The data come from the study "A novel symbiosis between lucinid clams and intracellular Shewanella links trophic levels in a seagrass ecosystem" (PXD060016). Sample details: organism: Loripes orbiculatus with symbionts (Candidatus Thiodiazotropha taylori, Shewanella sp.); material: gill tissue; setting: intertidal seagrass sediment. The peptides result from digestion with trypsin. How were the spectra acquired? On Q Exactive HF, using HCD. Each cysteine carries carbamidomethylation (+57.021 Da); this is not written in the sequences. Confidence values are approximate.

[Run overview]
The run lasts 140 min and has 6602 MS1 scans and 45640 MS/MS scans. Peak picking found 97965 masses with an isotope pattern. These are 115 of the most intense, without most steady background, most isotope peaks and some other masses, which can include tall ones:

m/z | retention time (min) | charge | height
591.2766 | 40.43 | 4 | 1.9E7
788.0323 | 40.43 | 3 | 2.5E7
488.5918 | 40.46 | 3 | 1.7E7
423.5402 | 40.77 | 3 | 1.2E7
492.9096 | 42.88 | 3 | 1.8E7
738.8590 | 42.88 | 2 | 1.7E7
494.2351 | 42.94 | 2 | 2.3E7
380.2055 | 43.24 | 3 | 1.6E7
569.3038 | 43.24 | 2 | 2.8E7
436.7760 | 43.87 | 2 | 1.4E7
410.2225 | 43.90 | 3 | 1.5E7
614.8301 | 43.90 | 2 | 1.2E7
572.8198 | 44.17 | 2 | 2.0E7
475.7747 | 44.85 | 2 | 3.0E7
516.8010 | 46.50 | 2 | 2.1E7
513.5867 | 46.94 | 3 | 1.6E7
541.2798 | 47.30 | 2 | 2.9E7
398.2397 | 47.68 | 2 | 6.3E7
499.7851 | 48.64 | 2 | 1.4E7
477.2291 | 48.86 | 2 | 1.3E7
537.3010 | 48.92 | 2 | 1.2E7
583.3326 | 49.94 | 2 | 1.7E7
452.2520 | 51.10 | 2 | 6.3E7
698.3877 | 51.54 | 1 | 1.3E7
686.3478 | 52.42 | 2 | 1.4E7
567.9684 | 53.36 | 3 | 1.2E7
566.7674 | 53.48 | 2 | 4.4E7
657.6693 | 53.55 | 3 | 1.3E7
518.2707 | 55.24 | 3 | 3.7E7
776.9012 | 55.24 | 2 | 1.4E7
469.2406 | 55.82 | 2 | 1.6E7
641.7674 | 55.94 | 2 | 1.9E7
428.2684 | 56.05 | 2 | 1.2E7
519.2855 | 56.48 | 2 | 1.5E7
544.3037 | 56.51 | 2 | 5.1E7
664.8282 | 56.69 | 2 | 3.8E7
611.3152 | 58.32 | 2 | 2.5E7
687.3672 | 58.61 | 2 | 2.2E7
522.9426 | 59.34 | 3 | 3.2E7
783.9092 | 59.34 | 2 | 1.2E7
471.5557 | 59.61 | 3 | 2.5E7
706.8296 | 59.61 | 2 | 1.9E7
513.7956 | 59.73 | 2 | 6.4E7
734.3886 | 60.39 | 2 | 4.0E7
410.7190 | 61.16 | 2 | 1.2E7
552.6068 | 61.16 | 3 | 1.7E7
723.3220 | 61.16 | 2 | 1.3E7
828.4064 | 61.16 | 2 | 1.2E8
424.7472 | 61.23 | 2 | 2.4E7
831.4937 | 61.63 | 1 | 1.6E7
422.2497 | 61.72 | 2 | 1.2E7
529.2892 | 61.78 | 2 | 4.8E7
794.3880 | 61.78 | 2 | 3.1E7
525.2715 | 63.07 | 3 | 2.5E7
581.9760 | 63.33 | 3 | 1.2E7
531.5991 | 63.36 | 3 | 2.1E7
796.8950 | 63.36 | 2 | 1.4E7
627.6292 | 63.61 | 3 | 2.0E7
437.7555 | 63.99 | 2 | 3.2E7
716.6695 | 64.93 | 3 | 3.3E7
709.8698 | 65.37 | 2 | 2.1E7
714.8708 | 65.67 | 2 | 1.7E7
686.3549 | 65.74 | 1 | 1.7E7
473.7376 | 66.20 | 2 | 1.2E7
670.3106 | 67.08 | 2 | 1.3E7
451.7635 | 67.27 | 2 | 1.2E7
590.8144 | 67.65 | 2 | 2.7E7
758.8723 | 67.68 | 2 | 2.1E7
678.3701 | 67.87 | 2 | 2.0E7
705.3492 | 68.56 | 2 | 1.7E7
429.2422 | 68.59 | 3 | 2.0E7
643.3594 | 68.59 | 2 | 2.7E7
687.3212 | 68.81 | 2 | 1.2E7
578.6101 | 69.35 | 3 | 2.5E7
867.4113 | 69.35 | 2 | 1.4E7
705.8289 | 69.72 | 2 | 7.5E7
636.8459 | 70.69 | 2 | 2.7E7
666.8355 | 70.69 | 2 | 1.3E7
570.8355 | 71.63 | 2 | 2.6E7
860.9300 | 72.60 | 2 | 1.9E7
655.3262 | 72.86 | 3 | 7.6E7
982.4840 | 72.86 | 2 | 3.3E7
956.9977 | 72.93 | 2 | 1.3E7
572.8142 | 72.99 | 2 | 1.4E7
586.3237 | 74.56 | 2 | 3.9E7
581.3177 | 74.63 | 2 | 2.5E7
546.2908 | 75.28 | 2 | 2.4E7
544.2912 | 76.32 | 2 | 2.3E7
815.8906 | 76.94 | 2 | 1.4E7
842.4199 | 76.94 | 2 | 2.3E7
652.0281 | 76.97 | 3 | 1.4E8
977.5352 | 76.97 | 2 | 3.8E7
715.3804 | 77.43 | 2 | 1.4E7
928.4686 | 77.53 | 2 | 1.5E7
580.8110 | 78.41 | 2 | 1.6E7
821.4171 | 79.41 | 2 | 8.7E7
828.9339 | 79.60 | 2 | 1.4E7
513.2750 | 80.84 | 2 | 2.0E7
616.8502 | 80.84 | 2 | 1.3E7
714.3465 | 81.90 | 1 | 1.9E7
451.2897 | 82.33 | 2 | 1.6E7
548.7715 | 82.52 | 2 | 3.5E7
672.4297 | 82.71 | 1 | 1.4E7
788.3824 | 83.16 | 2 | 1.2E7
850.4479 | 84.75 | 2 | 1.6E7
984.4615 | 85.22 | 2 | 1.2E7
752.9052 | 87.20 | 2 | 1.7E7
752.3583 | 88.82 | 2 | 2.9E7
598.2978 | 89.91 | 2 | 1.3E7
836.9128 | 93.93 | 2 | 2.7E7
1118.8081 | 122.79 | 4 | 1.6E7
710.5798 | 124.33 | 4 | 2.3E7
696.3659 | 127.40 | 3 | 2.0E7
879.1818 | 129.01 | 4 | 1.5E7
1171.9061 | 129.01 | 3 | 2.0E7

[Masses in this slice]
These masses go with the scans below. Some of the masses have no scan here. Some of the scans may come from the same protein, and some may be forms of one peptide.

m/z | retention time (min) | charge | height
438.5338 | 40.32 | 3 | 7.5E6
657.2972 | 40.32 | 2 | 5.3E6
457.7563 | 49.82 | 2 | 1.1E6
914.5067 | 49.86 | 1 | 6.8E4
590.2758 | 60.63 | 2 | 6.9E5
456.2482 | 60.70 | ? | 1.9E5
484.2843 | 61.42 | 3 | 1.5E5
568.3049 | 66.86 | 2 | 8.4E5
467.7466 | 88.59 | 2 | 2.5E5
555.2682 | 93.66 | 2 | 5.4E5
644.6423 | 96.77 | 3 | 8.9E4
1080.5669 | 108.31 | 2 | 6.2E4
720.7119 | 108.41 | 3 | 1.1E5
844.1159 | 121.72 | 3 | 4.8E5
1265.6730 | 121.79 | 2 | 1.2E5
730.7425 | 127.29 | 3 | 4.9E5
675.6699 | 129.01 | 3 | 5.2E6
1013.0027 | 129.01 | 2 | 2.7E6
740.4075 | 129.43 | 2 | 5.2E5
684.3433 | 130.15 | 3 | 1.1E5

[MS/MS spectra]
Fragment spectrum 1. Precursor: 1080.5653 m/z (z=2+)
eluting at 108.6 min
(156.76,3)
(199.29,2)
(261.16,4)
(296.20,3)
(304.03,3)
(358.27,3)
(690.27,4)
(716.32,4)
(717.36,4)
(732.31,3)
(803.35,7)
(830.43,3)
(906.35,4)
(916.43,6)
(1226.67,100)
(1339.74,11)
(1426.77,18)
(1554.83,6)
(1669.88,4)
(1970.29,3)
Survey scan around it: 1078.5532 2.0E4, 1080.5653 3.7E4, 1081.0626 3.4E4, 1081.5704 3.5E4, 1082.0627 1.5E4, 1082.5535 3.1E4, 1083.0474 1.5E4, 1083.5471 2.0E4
Interpreted peaks:
ion	m/z
y11+	1226.67
y13+	1426.77
y12+	1339.74
b8-H2O+	803.35
y15+	1554.83
b9-H2O+	916.43
y6+	717.36
b7-H2O+	716.32
y16+	1669.88
b2+	261.16
y7+	830.43
Assignment: IFTEDGASIPVTVIEVEANR
Match confidence: 0.90
Close rivals: nothing close

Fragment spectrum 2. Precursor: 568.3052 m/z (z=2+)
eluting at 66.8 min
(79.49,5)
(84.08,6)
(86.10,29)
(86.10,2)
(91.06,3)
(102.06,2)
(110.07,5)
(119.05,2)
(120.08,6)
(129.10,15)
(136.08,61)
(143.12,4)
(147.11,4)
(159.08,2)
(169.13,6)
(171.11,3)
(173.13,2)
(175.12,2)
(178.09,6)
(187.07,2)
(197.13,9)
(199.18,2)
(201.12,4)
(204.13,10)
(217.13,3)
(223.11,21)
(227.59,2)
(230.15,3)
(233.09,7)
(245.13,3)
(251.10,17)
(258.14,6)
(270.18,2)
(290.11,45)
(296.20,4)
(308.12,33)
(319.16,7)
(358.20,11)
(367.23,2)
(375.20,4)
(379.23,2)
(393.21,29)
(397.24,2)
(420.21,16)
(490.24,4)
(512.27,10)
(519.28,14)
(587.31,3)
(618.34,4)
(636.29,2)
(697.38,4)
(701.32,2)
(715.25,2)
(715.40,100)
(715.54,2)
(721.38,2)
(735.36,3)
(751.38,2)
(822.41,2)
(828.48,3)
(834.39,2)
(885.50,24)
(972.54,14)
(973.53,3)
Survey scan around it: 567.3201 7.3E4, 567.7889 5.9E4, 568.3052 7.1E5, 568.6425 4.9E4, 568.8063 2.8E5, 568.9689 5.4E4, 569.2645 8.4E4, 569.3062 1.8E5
Interpreted peaks:
ion	m/z
y7+	715.40
imm. Y	136.08
b3-H2O+	290.11
b3+	308.12
imm. L/I	86.10
y9+	885.50
a2+	223.11
b2+	251.10
y4+	420.21
y1-H2O+	129.10
y5+	519.28
y10+	972.54
y7++	358.20
internal PVVTD	512.27
y2+	204.13
internal PV	197.13
b2-H2O+	233.09
y3+	319.16
imm. K-NH3	84.08
internal PV-CO	169.13
internal SGL	258.14
y6+	618.34
y1+	147.11
internal VT	201.12
internal GL-CO	143.12
y7-H2O+	697.38
internal PVV	296.20
internal GL	171.11
y8+	828.48
internal GLPV	367.23
internal PVVT	397.24
internal VT-CO	173.13
Assignment: YSGLPVVTDGK
Match confidence: 0.99
Close rivals: nothing close

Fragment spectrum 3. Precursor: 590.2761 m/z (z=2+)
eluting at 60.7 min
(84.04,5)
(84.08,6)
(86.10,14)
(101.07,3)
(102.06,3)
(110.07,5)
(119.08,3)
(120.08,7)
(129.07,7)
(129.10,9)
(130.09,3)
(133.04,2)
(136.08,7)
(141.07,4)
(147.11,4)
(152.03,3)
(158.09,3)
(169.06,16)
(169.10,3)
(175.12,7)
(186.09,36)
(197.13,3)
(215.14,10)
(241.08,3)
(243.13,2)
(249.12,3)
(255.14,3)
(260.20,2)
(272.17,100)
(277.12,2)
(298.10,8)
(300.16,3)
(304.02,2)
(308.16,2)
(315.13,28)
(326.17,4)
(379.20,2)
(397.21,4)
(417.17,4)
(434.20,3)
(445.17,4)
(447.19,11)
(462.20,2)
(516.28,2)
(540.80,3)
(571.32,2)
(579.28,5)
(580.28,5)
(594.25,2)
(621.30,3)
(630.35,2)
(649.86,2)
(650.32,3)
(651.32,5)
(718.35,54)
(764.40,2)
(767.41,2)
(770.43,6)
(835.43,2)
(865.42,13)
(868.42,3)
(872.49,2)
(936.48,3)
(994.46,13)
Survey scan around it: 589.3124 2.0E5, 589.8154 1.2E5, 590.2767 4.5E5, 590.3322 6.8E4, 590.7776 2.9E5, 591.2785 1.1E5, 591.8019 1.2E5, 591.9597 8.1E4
Interpreted peaks:
ion	m/z
y2+	272.17
y6+	718.35
b2+	186.09
b3+	315.13
b2-NH3+	169.06
y8+	994.46
y7+	865.42
internal PAYD	447.19
b3-NH3+	298.10
imm. Y	136.08
imm. F	120.08
y1+	175.12
imm. E-H2O	84.04
b4-NH3+	445.17
internal EF-CO	249.12
imm. E	102.06
a2+	158.09
internal PA	169.10
imm. Q	101.07
y5+	621.30
a4+	434.20
y2-NH3+	255.14
internal EF	277.12
b4+	462.20
Assignment: GQEFPAYDPR
Match confidence: 0.99
Close rivals: nothing close

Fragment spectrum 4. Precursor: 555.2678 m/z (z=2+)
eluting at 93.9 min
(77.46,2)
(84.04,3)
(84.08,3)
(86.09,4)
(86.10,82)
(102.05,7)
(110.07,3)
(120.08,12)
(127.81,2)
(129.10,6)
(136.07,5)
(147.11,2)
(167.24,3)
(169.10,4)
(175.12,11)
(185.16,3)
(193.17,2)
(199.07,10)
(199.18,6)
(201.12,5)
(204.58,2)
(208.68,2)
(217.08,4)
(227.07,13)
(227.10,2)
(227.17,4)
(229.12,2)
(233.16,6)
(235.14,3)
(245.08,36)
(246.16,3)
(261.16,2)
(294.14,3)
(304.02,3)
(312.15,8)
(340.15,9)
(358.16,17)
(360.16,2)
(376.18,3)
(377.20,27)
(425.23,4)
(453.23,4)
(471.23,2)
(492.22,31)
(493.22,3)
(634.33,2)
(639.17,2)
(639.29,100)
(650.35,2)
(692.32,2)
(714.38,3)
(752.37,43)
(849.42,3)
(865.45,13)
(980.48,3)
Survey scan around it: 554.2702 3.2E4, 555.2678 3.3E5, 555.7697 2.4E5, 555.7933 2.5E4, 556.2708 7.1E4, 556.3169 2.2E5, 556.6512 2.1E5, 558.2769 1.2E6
Interpreted peaks:
ion	m/z
y5+	639.29
imm. L/I	86.10
y6+	752.37
b2+	245.08
y4+	492.22
y3+	377.20
b3+	358.16
y7+	865.45
b2-H2O+	227.07
imm. F	120.08
y1+	175.12
b3-H2O+	340.15
a1+	102.05
internal LL-CO	199.18
internal DL-CO	201.12
b4-H2O+	453.23
a2+	217.08
internal LL	227.17
y8+	980.48
imm. E-H2O	84.04
y2+	246.16
internal LFD	376.18
internal DL	229.12
Assignment: EDLLFDMAR
Match confidence: 0.99
Close rivals: nothing close

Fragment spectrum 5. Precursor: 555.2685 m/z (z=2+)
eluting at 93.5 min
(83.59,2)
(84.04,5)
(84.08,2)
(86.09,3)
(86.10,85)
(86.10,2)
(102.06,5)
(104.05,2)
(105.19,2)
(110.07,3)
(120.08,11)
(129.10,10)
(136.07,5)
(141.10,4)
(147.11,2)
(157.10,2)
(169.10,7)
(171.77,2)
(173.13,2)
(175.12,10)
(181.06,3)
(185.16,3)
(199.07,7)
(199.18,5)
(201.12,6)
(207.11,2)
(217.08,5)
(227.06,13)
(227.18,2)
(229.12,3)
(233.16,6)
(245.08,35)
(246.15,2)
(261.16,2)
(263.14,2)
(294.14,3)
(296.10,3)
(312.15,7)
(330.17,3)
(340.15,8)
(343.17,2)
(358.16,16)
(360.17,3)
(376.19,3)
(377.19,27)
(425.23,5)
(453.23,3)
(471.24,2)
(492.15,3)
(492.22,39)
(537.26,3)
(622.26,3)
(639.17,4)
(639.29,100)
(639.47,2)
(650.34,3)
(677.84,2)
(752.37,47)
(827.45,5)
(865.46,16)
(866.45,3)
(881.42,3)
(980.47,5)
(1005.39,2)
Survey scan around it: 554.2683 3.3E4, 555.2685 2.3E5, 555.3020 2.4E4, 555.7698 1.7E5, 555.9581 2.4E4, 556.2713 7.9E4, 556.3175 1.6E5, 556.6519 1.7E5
Same precursor as scan 4 and at about the same time. The peaks in common include that scan's y1+, y2+, y3+, y4+, y5+, y6+, y7+ and y8+.
Interpreted peaks:
ion	m/z
y5+	639.29
imm. L/I	86.10
y6+	752.37
y4+	492.22
b2+	245.08
y3+	377.19
b3+	358.16
y7+	865.46
b2-H2O+	227.06
imm. F	120.08
y1+	175.12
b3-H2O+	340.15
internal LF-CO	233.16
a2+	217.08
a1+	102.06
y8+	980.47
imm. E-H2O	84.04
internal LL-CO	199.18
b4-H2O+	453.23
y3-NH3+	360.17
internal LFD	376.19
y5-NH3+	622.26
a3+	330.17
y2+	246.15
internal LF	261.16
internal LL	227.18
b4+	471.24
imm. M	104.05
Assignment: EDLLFDMAR
Match confidence: 0.99
Close rivals: nothing close

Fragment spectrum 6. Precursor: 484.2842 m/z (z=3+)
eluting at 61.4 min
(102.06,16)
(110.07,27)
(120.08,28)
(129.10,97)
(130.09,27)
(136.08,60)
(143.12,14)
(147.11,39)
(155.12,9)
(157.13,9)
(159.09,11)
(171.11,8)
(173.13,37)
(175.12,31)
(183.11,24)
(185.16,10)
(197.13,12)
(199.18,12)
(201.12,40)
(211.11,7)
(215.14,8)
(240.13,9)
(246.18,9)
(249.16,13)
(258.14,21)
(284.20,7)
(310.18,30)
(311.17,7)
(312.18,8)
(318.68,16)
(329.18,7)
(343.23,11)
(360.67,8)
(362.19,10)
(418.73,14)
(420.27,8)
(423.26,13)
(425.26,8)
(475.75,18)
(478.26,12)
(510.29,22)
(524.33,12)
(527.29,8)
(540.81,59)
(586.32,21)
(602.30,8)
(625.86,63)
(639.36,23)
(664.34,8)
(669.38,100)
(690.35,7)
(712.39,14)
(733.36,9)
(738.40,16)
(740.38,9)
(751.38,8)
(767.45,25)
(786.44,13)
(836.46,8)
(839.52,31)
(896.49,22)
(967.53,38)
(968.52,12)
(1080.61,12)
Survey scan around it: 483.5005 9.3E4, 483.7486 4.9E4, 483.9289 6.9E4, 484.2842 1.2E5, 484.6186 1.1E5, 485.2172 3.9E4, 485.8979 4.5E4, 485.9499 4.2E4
Interpreted peaks:
ion	m/z
y12++	669.38
y11++	625.86
y9++	540.81
b2+	201.12
y8+	967.53
a2+	173.13
y1+	175.12
imm. H	110.07
y6+	767.45
b2-H2O+	183.11
y5+	639.36
y7+	896.49
b3+	258.14
y8-NH3++	475.75
imm. E	102.06
internal GI-CO	143.12
y9+	1080.61
y4+	524.33
b3-H2O+	240.13
internal GI	171.11
y2+	312.18
y3+	425.26
y5-H2O++	311.17
internal GII	284.20
internal AEK	329.18
Assignment: LSGIIAEKDVLHR
Match confidence: 0.99
Close rivals: nothing close

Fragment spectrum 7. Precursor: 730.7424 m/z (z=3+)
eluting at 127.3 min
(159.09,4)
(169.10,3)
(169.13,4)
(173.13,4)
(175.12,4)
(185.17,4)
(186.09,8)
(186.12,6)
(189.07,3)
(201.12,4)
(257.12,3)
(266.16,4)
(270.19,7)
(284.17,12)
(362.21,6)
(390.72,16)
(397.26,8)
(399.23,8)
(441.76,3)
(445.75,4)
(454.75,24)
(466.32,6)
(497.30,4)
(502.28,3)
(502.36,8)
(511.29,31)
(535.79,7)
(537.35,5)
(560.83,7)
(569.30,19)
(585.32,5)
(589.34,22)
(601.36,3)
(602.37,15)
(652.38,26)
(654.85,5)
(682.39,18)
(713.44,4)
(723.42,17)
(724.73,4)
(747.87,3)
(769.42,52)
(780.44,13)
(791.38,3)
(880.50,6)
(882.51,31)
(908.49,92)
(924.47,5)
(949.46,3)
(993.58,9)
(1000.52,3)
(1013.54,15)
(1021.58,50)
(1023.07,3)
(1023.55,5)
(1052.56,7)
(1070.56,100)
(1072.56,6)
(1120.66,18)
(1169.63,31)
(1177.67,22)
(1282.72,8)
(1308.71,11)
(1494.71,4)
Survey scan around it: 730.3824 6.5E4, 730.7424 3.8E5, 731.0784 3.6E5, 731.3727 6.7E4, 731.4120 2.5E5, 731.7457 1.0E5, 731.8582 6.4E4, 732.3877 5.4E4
Interpreted peaks:
ion	m/z
y10+	1070.56
b9+	908.49
y7+	769.42
b10+	1021.58
b10++	511.29
y11+	1169.63
y8+	882.51
b6+	652.38
b9++	454.75
b12++	589.34
b12+	1177.67
y5+	569.30
y6+	682.39
b11+	1120.66
b7+	723.42
b8++	390.72
y9+	1013.54
b8+	780.44
y2+	284.17
b13+	1308.71
y3+	397.26
internal GQ	186.09
y12+	1282.72
y10++	535.79
b11++	560.83
y10-H2O+	1052.56
b2+	270.19
b7++	362.21
a9+	880.50
b4+	466.32
y11++	585.32
b5+	537.35
b13++	654.85
internal LS-CO	173.13
precursor-H2O+++	724.73
internal LS	201.12
y2-H2O+	266.16
b3-H2O++	175.12
b9-H2O++	445.75
internal AGQ	257.12
y8++	441.76
internal GM	189.07
Assignment: RIPVADAGQLVGMLSLGDIHK
Match confidence: 0.99
Close rivals: nothing close

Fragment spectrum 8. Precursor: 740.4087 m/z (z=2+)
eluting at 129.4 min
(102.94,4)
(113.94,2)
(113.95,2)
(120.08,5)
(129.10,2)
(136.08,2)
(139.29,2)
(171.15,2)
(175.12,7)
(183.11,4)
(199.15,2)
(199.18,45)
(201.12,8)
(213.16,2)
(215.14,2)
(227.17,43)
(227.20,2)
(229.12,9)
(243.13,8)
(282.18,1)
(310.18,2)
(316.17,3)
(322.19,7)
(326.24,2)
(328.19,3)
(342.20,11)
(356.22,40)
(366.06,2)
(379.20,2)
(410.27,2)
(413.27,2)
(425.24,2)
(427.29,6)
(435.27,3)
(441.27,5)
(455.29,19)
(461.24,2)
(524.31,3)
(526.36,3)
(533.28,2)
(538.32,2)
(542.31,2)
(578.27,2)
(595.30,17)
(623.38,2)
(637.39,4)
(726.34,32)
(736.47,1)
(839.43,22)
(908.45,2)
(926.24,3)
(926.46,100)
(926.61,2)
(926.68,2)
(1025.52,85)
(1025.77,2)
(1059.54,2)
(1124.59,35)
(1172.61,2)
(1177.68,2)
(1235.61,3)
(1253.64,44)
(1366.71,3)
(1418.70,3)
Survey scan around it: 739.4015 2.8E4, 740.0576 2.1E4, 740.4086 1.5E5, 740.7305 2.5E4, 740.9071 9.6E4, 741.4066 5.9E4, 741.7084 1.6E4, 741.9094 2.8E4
Interpreted peaks:
ion	m/z
y7+	926.46
y8+	1025.52
a2+	199.18
y10+	1253.64
b2+	227.17
b3+	356.22
y9+	1124.59
y5+	726.34
y6+	839.43
b4+	455.29
y4+	595.30
internal LEV	342.20
internal EV	229.12
internal LE	243.13
internal SL	201.12
y2+	322.19
y1+	175.12
a4+	427.29
imm. F	120.08
internal LEVV	441.27
internal SL-H2O	183.11
y11+	1366.71
internal EVV	328.19
y3+	435.27
y10-H2O+	1235.61
internal LE-CO	215.14
b6-H2O+	623.38
y7-H2O+	908.45
internal EVV-H2O	310.18
y4-NH3+	578.27
b7-H2O+	736.47
Assignment: LLEVVSLMCLFR
Match confidence: 0.99
Close rivals: nothing close

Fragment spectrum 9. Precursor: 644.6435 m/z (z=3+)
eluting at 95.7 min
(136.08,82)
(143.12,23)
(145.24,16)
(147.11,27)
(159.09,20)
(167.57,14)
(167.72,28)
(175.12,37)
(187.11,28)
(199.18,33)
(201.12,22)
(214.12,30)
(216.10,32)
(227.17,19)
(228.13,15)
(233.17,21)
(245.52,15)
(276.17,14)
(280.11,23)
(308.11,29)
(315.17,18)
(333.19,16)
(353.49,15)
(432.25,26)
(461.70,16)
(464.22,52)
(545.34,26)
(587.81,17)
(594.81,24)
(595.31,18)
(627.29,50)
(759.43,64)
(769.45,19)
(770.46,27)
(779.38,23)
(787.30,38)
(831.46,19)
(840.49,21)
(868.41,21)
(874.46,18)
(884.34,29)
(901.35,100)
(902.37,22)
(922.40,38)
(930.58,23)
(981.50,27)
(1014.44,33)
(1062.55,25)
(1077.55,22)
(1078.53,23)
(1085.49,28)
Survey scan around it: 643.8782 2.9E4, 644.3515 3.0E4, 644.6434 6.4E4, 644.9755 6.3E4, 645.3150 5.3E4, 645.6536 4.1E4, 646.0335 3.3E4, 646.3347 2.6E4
Interpreted peaks:
ion	m/z
y7+	901.35
imm. Y	136.08
y4+	464.22
y5+	627.29
y1+	175.12
y8+	1014.44
b3+	216.10
y7-NH3+	884.34
y9+	1085.49
b4+	315.17
y3+	333.19
internal GAV	228.13
y2+	276.17
Assignment: SGAVAQGLYAINCYMGTR
Match confidence: 0.99
Close rivals: nothing close

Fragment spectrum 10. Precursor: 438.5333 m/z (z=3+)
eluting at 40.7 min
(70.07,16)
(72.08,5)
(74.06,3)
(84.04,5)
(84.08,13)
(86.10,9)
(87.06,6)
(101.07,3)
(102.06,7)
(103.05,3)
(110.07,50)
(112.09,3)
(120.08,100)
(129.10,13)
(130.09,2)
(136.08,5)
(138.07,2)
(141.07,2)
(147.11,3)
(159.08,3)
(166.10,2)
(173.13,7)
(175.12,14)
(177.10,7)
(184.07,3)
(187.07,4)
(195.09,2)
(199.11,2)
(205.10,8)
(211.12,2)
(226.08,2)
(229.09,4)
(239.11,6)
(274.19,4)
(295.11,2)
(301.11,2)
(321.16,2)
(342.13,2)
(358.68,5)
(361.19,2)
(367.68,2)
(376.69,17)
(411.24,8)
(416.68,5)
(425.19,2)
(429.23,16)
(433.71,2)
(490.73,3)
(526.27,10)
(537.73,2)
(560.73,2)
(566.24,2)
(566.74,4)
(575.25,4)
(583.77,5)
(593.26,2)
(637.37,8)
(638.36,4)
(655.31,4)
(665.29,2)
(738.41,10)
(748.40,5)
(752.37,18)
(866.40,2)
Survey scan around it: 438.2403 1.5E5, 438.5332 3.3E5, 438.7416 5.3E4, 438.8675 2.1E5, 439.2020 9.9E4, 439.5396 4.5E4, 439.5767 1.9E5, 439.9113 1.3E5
Interpreted peaks:
ion	m/z
imm. F	120.08
imm. H	110.07
y6+	752.37
y6++	376.69
imm. P	70.07
y1+	175.12
y4+	526.27
y3+	411.24
b2+	205.10
imm. E	102.06
a2+	177.10
imm. N	87.06
y10++	583.77
imm. V	72.08
imm. E-H2O	84.04
y2+	274.19
y5+	655.31
internal GE	187.07
y10-NH3++	575.25
internal NN	229.09
internal GE-CO	159.08
y8++	490.73
imm. R-NH3	112.09
y7-NH3++	425.19
y7++	433.71
internal GEN	301.11
y6-H2O++	367.68
internal PED	342.13
y7+	866.40
Assignment: FGENNPEDHVR
Match confidence: 0.99
Close rivals: nothing close

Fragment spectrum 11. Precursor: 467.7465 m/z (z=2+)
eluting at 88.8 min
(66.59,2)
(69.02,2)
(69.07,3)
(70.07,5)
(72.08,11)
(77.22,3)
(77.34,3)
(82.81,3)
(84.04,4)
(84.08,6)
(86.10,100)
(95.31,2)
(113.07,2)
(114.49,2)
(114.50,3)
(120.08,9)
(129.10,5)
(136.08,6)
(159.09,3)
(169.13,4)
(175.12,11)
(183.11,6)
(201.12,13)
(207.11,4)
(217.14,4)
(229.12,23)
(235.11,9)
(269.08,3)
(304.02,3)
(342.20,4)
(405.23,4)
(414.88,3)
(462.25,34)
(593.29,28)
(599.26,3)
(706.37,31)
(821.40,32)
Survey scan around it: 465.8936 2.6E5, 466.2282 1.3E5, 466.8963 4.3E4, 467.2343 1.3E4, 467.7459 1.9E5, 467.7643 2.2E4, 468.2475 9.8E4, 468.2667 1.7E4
Interpreted peaks:
ion	m/z
imm. L/I	86.10
y4+	462.25
y7+	821.40
y6+	706.37
y5+	593.29
b2+	229.12
a2+	201.12
y1+	175.12
imm. V	72.08
y3+	405.23
b3+	342.20
Assignment: IDLMGMVR
Match confidence: 0.99
Close rivals: nothing close

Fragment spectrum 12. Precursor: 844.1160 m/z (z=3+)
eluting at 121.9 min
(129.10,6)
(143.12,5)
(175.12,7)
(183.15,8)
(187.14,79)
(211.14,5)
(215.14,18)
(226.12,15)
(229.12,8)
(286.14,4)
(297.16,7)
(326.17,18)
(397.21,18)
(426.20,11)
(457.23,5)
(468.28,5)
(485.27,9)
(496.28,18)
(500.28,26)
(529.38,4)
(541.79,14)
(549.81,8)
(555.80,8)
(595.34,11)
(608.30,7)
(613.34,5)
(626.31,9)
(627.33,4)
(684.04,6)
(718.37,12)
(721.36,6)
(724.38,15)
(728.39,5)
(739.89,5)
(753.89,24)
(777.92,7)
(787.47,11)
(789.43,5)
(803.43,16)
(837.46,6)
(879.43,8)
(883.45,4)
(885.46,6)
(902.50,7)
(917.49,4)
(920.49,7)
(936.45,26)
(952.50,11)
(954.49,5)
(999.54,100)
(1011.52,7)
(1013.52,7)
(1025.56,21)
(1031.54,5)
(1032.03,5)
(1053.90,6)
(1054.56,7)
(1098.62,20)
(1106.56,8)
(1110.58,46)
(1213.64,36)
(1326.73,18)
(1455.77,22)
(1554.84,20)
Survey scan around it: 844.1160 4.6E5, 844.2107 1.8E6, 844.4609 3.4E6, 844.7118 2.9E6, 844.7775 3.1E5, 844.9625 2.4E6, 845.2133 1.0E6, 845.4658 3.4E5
Interpreted peaks:
ion	m/z
a2+	187.14
y10+	936.45
b2+	215.14
y12+	1106.56
y9+	879.43
b9+	1013.52
y1+	175.12
y5++	297.16
y7+	721.36
Assignment: TIVEDNIDILVAGAGLGGTGAAFEAR
Match confidence: 0.90
Close rivals: nothing close

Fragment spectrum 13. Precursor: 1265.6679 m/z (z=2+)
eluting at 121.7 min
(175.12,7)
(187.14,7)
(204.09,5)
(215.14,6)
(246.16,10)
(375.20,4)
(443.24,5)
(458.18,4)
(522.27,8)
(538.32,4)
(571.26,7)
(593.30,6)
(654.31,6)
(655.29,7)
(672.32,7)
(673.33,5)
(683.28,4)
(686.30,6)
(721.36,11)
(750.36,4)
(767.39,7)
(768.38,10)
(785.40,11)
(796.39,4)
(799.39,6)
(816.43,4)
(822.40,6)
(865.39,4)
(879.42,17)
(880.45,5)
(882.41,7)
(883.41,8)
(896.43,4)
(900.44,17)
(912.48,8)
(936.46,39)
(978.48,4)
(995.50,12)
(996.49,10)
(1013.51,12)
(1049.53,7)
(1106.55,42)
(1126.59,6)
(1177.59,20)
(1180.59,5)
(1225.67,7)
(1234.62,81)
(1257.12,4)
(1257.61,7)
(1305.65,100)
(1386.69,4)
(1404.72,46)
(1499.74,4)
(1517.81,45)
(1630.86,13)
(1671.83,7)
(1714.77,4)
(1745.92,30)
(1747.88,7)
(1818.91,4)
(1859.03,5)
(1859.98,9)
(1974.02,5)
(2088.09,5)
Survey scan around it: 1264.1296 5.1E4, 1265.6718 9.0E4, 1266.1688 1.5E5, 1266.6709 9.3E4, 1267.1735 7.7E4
The same neutral mass as scan 12, at another charge and at about the same time. Shared peaks include scan 12's b2+, b9+, y1+, y7+, y9+, y10+ and y12+.
Interpreted peaks:
ion	m/z
y15+	1305.65
y14+	1234.62
y16+	1404.72
y17+	1517.81
y12+	1106.55
y10+	936.46
y19+	1745.92
y13+	1177.59
y9+	879.42
b8+	900.44
y18+	1630.86
b9+	1013.51
b9-H2O+	995.50
b7+	785.40
y7+	721.36
y2+	246.16
b7-NH3+	768.38
b9-NH3+	996.49
b8-NH3+	883.41
y4+	522.27
b6+	672.32
y11+	1049.53
a2+	187.14
b7-H2O+	767.39
b8-H2O+	882.41
y1+	175.12
b6-NH3+	655.29
b11+	1225.67
b2+	215.14
b10+	1126.59
b6-H2O+	654.31
y5+	593.30
y8+	822.40
b4+	443.24
y20+	1859.03
y22+	2088.09
y3+	375.20
y16-H2O+	1386.69
Assignment: TIVEDNIDILVAGAGLGGTGAAFEAR
Match confidence: 0.99
Close rivals: nothing close

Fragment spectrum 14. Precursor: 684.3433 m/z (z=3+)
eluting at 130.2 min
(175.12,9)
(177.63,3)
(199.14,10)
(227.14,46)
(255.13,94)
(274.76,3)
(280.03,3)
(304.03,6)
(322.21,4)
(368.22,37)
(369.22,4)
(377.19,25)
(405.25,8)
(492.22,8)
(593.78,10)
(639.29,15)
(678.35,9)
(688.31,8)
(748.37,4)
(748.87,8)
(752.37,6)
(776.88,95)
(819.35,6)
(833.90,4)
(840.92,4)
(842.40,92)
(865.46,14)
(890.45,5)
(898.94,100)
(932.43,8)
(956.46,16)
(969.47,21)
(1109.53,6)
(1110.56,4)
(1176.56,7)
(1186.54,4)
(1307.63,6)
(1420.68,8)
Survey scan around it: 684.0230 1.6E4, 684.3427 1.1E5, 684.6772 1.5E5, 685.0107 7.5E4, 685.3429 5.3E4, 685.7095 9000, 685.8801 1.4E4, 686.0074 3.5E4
Against scan 5, the neutral mass is about 941.49 Da heavier. Recurring here: that scan's y1+, y3+, y4+, y5+, y6+ and y7+. Shifted by that mass: that scan's b2+ to 1186.54 (b10+ here).
Interpreted peaks:
ion	m/z
y15++	898.94
y13++	776.88
b2+	255.13
y14++	842.40
a2+	227.14
b3+	368.22
y3+	377.19
y16++	956.46
y5+	639.29
y7+	865.46
b10++	593.78
y1+	175.12
y4+	492.22
y6+	752.37
y9+	1109.53
b10+	1186.54
y14-NH3++	833.90
y12++	748.37
Assignment: [Delta:H(2)C(2)]-IDLMGMVREDLLFDMAR
Match confidence: 0.85
Close rivals: nothing close

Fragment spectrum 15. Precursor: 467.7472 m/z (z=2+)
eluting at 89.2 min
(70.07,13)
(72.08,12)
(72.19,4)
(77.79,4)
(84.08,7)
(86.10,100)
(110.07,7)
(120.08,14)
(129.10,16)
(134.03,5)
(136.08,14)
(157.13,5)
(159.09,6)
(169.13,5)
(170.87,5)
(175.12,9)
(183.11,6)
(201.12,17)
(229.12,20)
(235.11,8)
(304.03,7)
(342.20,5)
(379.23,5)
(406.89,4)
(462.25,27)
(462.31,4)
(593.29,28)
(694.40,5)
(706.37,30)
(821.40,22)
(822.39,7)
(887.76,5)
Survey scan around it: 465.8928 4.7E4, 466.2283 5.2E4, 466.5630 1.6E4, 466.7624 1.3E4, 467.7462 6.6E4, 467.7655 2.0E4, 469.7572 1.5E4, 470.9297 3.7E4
Same precursor as scan 11 and at about the same time. Shared peaks include that scan's b2+, b3+, y1+, y4+, y5+, y6+ and y7+.
Interpreted peaks:
ion	m/z
imm. L/I	86.10
y6+	706.37
y5+	593.29
y4+	462.25
y7+	821.40
b2+	229.12
a2+	201.12
imm. V	72.08
y1+	175.12
b3+	342.20
Assignment: IDLMGMVR
Match confidence: 0.98
Close rivals: nothing close

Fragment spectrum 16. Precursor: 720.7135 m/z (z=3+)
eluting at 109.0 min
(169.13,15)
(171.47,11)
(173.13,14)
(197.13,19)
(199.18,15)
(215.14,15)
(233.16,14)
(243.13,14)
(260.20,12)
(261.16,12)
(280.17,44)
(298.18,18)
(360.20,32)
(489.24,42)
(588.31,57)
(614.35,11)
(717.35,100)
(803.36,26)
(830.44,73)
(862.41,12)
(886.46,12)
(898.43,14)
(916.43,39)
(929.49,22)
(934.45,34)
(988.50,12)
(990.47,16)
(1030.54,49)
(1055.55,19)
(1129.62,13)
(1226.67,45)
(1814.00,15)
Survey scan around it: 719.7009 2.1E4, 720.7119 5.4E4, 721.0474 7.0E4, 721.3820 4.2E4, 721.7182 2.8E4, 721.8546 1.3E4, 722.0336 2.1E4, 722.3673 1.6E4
Same neutral mass as scan 1, in a different charge state and at about the same time. The peaks in common include that scan's b2+, y6+, y7+ and y11+.
Interpreted peaks:
ion	m/z
y6+	717.35
y7+	830.44
y5+	588.31
y9+	1030.54
y11+	1226.67
internal SIP-H2O	280.17
y4+	489.24
b9-H2O+	916.43
b9+	934.45
y3+	360.20
b8-H2O+	803.36
internal PV	197.13
internal SIP	298.18
internal PV-CO	169.13
internal IE-CO	215.14
internal IE	243.13
a2+	233.16
y10+	1129.62
b2+	261.16
Assignment: IFTEDGASIPVTVIEVEANR
Match confidence: 0.99
Close rivals: nothing close

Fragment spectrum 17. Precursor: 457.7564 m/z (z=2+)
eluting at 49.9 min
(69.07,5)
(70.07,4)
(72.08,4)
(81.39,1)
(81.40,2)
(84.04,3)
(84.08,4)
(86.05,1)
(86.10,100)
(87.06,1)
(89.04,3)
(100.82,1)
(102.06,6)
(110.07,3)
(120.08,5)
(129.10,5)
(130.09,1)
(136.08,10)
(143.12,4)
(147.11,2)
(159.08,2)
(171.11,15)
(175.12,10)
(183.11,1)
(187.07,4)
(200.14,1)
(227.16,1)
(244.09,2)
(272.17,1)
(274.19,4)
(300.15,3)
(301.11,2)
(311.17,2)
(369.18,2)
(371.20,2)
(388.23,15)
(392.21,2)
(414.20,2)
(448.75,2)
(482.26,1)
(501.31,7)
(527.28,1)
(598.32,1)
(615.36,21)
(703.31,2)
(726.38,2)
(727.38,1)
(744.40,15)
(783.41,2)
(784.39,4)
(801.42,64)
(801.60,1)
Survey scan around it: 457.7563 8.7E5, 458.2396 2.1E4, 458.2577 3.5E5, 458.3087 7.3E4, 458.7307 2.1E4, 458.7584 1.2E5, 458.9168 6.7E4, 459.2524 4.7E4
Interpreted peaks:
ion	m/z
imm. L/I	86.10
y7+	801.42
y5+	615.36
b2+	171.11
y3+	388.23
y6+	744.40
y1+	175.12
y4+	501.31
imm. E	102.06
a2+	143.12
y2+	274.19
y7-NH3+	784.39
imm. V	72.08
internal GE	187.07
b3+	300.15
imm. E-H2O	84.04
y3-NH3+	371.20
y7-H2O+	783.41
internal GE-CO	159.08
internal GEN	301.11
y7-H2O++	392.21
y6-H2O+	726.38
b4+	414.20
precursor-H2O++	448.75
internal EN	244.09
y6-NH3+	727.38
b5+	527.28
imm. N	87.06
Assignment: IGENINVR
Match confidence: 0.99
Close rivals: nothing close

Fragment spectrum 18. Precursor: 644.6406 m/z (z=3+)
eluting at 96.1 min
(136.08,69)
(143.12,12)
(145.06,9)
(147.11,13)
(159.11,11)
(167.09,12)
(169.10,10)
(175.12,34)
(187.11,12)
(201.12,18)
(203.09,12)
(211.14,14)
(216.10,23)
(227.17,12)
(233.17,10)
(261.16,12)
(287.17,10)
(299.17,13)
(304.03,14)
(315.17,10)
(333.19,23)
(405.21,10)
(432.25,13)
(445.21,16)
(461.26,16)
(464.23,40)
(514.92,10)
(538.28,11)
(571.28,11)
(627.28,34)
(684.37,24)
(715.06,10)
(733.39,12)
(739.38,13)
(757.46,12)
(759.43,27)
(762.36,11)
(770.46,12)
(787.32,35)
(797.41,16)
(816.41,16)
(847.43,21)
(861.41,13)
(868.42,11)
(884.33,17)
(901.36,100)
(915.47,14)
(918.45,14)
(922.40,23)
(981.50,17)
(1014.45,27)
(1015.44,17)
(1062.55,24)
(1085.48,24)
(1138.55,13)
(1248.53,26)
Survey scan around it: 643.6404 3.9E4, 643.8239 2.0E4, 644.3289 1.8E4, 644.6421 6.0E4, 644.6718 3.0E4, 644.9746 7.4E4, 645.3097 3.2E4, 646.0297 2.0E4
Same precursor as scan 9 and at about the same time. Recurring here: scan 9's b4+, y1+, y3+, y4+, y5+, y7+, y8+ and y9+.
Interpreted peaks:
ion	m/z
y7+	901.36
imm. Y	136.08
y4+	464.23
y6+	787.32
y1+	175.12
y5+	627.28
y8+	1014.45
y10+	1248.53
y9+	1085.48
b8+	684.37
b3+	216.10
y3+	333.19
b9+	847.43
y7-NH3+	884.33
b10+	918.45
internal VAQ	299.17
y3++	167.09
b7+	571.28
internal GLYA	405.21
b4+	315.17
a4+	287.17
b2+	145.06
Assignment: SGAVAQGLYAINCYMGTR
Match confidence: 0.99
Close rivals: nothing close

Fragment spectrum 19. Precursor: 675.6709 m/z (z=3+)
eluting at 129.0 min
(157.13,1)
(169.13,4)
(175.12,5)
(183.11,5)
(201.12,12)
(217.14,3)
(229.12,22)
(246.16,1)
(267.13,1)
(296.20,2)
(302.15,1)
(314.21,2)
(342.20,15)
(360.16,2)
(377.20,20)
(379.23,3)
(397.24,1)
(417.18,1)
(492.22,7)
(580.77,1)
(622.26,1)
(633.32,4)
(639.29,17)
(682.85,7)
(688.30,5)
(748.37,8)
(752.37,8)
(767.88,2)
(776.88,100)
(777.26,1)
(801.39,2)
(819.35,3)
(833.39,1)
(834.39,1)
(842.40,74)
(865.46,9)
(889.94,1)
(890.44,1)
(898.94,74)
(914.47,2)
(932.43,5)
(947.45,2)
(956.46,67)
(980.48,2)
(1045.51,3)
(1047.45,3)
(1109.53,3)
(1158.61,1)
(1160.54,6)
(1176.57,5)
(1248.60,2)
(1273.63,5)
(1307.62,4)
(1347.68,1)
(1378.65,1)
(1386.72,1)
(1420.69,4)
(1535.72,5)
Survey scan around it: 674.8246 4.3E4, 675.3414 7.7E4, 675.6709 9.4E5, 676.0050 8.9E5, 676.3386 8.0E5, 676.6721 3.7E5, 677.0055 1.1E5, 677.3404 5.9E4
Relative to scan 14, this peptide measures about 26.02 Da lighter. The peaks in common include scan 14's y6+, y7+, y9+, y12++, y13++, y14++, y15++ and y16++. Shifted by that mass, divided by the ion's charge: that scan's b2+ to 229.12, b3+ to 342.20, b10+ to 1160.54, b10++ to 580.77.
Interpreted peaks:
ion	m/z
y13++	776.88
y15++	898.94
y14++	842.40
y16++	956.46
b2+	229.12
y3+	377.20
y5+	639.29
b3+	342.20
a2+	201.12
y7+	865.46
y6+	752.37
y12++	748.37
y11++	682.85
y4+	492.22
b10+	1160.54
b11+	1273.63
y1+	175.12
y13-NH3+	1535.72
y10++	633.32
y9+	1109.53
b9+	1045.51
y16-H2O++	947.45
y8+	980.48
y10-NH3+	1248.60
a3+	314.21
y13-H2O++	767.88
y15-H2O++ iso1	890.44
b12+	1386.72
b10++	580.77
internal DLMG	417.18
y14-H2O++	833.39
y2+	246.16
y15-H2O++	889.94
y5-NH3+	622.26
internal LMG	302.15
Assignment: IDLMGMVREDLLFDMAR
Match confidence: 0.99
Close rivals: nothing close

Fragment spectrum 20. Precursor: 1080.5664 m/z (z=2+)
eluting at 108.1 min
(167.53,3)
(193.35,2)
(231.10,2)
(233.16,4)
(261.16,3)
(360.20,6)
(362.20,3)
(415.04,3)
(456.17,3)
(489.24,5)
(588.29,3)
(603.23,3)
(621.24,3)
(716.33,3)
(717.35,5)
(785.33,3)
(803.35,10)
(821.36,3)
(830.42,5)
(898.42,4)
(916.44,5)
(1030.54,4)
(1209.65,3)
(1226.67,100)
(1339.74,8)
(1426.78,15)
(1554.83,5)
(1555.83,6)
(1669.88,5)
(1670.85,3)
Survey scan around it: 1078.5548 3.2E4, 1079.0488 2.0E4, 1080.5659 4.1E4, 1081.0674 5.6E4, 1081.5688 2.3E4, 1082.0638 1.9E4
The same neutral mass as scan 16, in a different charge state. The peaks in common include that scan's b2+, y3+, y4+, y6+, y7+, y9+ and y11+.
Interpreted peaks:
ion	m/z
y11+	1226.67
y13+	1426.78
b8-H2O+	803.35
y12+	1339.74
y15+ iso1	1555.83
y3+	360.20
b9-H2O+	916.44
y7+	830.42
y15+	1554.83
y16+	1669.88
y6+	717.35
y4+	489.24
y9+	1030.54
a2+	233.16
b2+	261.16
b7-H2O+	716.33
b3+	362.20
b8+	821.36
y11-NH3+	1209.65
internal TE	231.10
Assignment: IFTEDGASIPVTVIEVEANR
Match confidence: 0.99
Close rivals: nothing close

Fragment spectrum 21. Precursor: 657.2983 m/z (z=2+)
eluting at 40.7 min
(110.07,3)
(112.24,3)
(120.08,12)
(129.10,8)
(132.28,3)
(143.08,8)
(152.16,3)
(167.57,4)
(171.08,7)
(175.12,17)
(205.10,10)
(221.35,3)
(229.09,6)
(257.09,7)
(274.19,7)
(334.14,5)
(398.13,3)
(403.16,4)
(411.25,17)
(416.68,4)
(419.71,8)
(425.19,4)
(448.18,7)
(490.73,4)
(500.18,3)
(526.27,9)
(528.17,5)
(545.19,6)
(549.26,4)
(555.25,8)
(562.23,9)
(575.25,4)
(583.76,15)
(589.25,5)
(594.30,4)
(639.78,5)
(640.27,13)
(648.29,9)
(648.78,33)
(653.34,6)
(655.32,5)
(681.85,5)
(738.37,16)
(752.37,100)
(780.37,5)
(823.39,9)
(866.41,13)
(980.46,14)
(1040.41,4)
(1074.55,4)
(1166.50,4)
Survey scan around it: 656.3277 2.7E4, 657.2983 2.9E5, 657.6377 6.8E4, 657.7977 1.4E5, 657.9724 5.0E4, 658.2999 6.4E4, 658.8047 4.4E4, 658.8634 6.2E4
Same neutral mass as scan 10, in a different charge state and at about the same time. Recurring here: that scan's y2+, y3+, y4+, y5+, y6+, y7+, y8++ and y10++.
Interpreted peaks:
ion	m/z
y6+	752.37
precursor-NH3++	648.78
y1+	175.12
y3+	411.25
y10++	583.76
y8+	980.46
y7+	866.41
imm. F	120.08
b2+	205.10
b5+	562.23
precursor-H2O++	648.29
y4+	526.27
y9++	555.25
b4+	448.18
y2+	274.19
b5-NH3+	545.19
internal NN	229.09
y5+	655.32
b3+	334.14
y10+	1166.50
y8++	490.73
y7-NH3++	425.19
y10-NH3++	575.25
b9+	1040.41
imm. H	110.07
Assignment: FGENNPEDHVR
Match confidence: 0.99
Close rivals: nothing close

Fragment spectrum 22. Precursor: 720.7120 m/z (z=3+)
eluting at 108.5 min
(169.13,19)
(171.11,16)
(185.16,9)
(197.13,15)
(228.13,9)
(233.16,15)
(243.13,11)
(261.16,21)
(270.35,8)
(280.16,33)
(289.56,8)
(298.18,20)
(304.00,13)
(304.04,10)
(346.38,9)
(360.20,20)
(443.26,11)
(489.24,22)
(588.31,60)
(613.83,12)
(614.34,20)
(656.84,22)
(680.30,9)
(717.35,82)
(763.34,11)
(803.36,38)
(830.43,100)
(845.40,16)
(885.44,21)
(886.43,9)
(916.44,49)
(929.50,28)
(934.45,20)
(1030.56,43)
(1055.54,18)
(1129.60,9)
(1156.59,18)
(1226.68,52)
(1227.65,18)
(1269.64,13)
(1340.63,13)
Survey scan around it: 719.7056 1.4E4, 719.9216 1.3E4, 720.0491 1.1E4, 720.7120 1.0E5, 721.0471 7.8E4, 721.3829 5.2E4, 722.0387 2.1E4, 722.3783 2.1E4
Same neutral mass as scan 1, at another charge and at about the same time. The peaks in common include scan 1's b2+, y6+, y7+ and y11+.
Interpreted peaks:
ion	m/z
y7+	830.43
y6+	717.35
y5+	588.31
y11+	1226.68
b9-H2O+	916.44
y9+	1030.56
b8-H2O+	803.36
internal SIP-H2O	280.16
y8+	929.50
y4+	489.24
b2+	261.16
b9+	934.45
internal SIP	298.18
y3+	360.20
internal PV-CO	169.13
a2+	233.16
internal PV	197.13
y11++	613.83
internal IE	243.13
y10+	1129.60
Assignment: IFTEDGASIPVTVIEVEANR
Match confidence: 0.99
Close rivals: nothing close

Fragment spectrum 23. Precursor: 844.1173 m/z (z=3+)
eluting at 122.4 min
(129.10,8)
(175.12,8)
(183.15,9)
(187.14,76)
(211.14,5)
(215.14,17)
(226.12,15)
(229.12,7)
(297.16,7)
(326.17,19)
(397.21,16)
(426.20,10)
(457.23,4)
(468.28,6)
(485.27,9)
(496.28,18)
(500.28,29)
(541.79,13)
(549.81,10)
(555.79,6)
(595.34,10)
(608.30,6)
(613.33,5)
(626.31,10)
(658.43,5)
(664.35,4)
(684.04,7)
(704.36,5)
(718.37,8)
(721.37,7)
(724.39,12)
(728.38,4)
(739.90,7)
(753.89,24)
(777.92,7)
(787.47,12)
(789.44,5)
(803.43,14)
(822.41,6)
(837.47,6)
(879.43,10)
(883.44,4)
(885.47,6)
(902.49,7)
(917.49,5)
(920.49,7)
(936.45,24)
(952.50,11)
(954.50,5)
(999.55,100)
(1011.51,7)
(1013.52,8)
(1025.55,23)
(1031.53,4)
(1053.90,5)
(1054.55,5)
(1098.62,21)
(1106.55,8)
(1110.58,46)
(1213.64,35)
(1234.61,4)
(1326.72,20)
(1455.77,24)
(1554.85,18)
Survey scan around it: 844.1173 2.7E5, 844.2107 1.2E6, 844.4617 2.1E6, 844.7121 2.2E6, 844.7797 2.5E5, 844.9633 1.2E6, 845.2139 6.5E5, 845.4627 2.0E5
Same precursor as scan 12 and at about the same time. Recurring here: that scan's b2+, b9+, y1+, y5++, y7+, y9+, y10+ and y12+.
Interpreted peaks:
ion	m/z
a2+	187.14
y10+	936.45
b2+	215.14
y9+	879.43
y12+	1106.55
b9+	1013.52
y1+	175.12
y5++	297.16
y7+	721.37
y8+	822.41
y14+	1234.61
y11-H2O+	1031.53
internal IVED	457.23
y6+	664.35
Assignment: TIVEDNIDILVAGAGLGGTGAAFEAR
Match confidence: 0.90
Close rivals: nothing close

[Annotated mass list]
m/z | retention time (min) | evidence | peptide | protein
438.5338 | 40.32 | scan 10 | FGENNPEDHVR | aprA
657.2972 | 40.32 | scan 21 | FGENNPEDHVR | aprA
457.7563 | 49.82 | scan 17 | IGENINVR | tsf
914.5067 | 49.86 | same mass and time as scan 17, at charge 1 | IGENINVR | tsf
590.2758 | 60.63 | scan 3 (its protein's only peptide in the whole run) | GQEFPAYDPR | Aldehyde ferredoxin oxidoreductase family protein (A0A944M7E9) (rests on one peptide)
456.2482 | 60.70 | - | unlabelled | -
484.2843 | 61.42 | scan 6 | LSGIIAEKDVLHR | CBS domain-containing protein (A0A9E4T5A2)
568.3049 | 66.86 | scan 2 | YSGLPVVTDGK | CBS domain-containing protein (A0A9E4T5A2)
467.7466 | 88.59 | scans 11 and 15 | IDLMGMVR | aprA
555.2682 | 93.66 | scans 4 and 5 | EDLLFDMAR | aprA
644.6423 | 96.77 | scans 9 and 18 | SGAVAQGLYAINCYMGTR | aprA
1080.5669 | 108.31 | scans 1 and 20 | IFTEDGASIPVTVIEVEANR | -
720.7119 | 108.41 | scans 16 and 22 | IFTEDGASIPVTVIEVEANR | -
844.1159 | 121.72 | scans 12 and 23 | TIVEDNIDILVAGAGLGGTGAAFEAR | aprA
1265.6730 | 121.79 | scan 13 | TIVEDNIDILVAGAGLGGTGAAFEAR | aprA
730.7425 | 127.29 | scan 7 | RIPVADAGQLVGMLSLGDIHK | CBS domain-containing protein (A0A9E4T5A2)
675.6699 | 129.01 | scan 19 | IDLMGMVREDLLFDMAR | aprA
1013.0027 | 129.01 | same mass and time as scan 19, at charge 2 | IDLMGMVREDLLFDMAR | aprA
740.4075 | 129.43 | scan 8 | LLEVVSLMCLFR | CBS domain-containing protein (A0A9E4T5A2)
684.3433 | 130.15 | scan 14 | [Delta:H(2)C(2)]-IDLMGMVREDLLFDMAR | aprA

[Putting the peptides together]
- Scans 2, 6, 7 and 8: 4 peptides of CBS domain-containing protein (JAZ07_20615, A0A9E4T5A2, Candidatus Thiodiazotropha). These scans cover residues 14-49 and 112-132 of its 146 residues.
- Scans 4, 5, 9, 10, 11, 12, 13, 14, 15, 18, 19, 21 and 23: 6 peptides of Adenylyl-sulfate reductase subunit alpha (aprA, A0A9E4N5I0, Candidatus Thiodiazotropha). These scans cover residues 5-30, 49-77 and 81-97 of its 635 residues.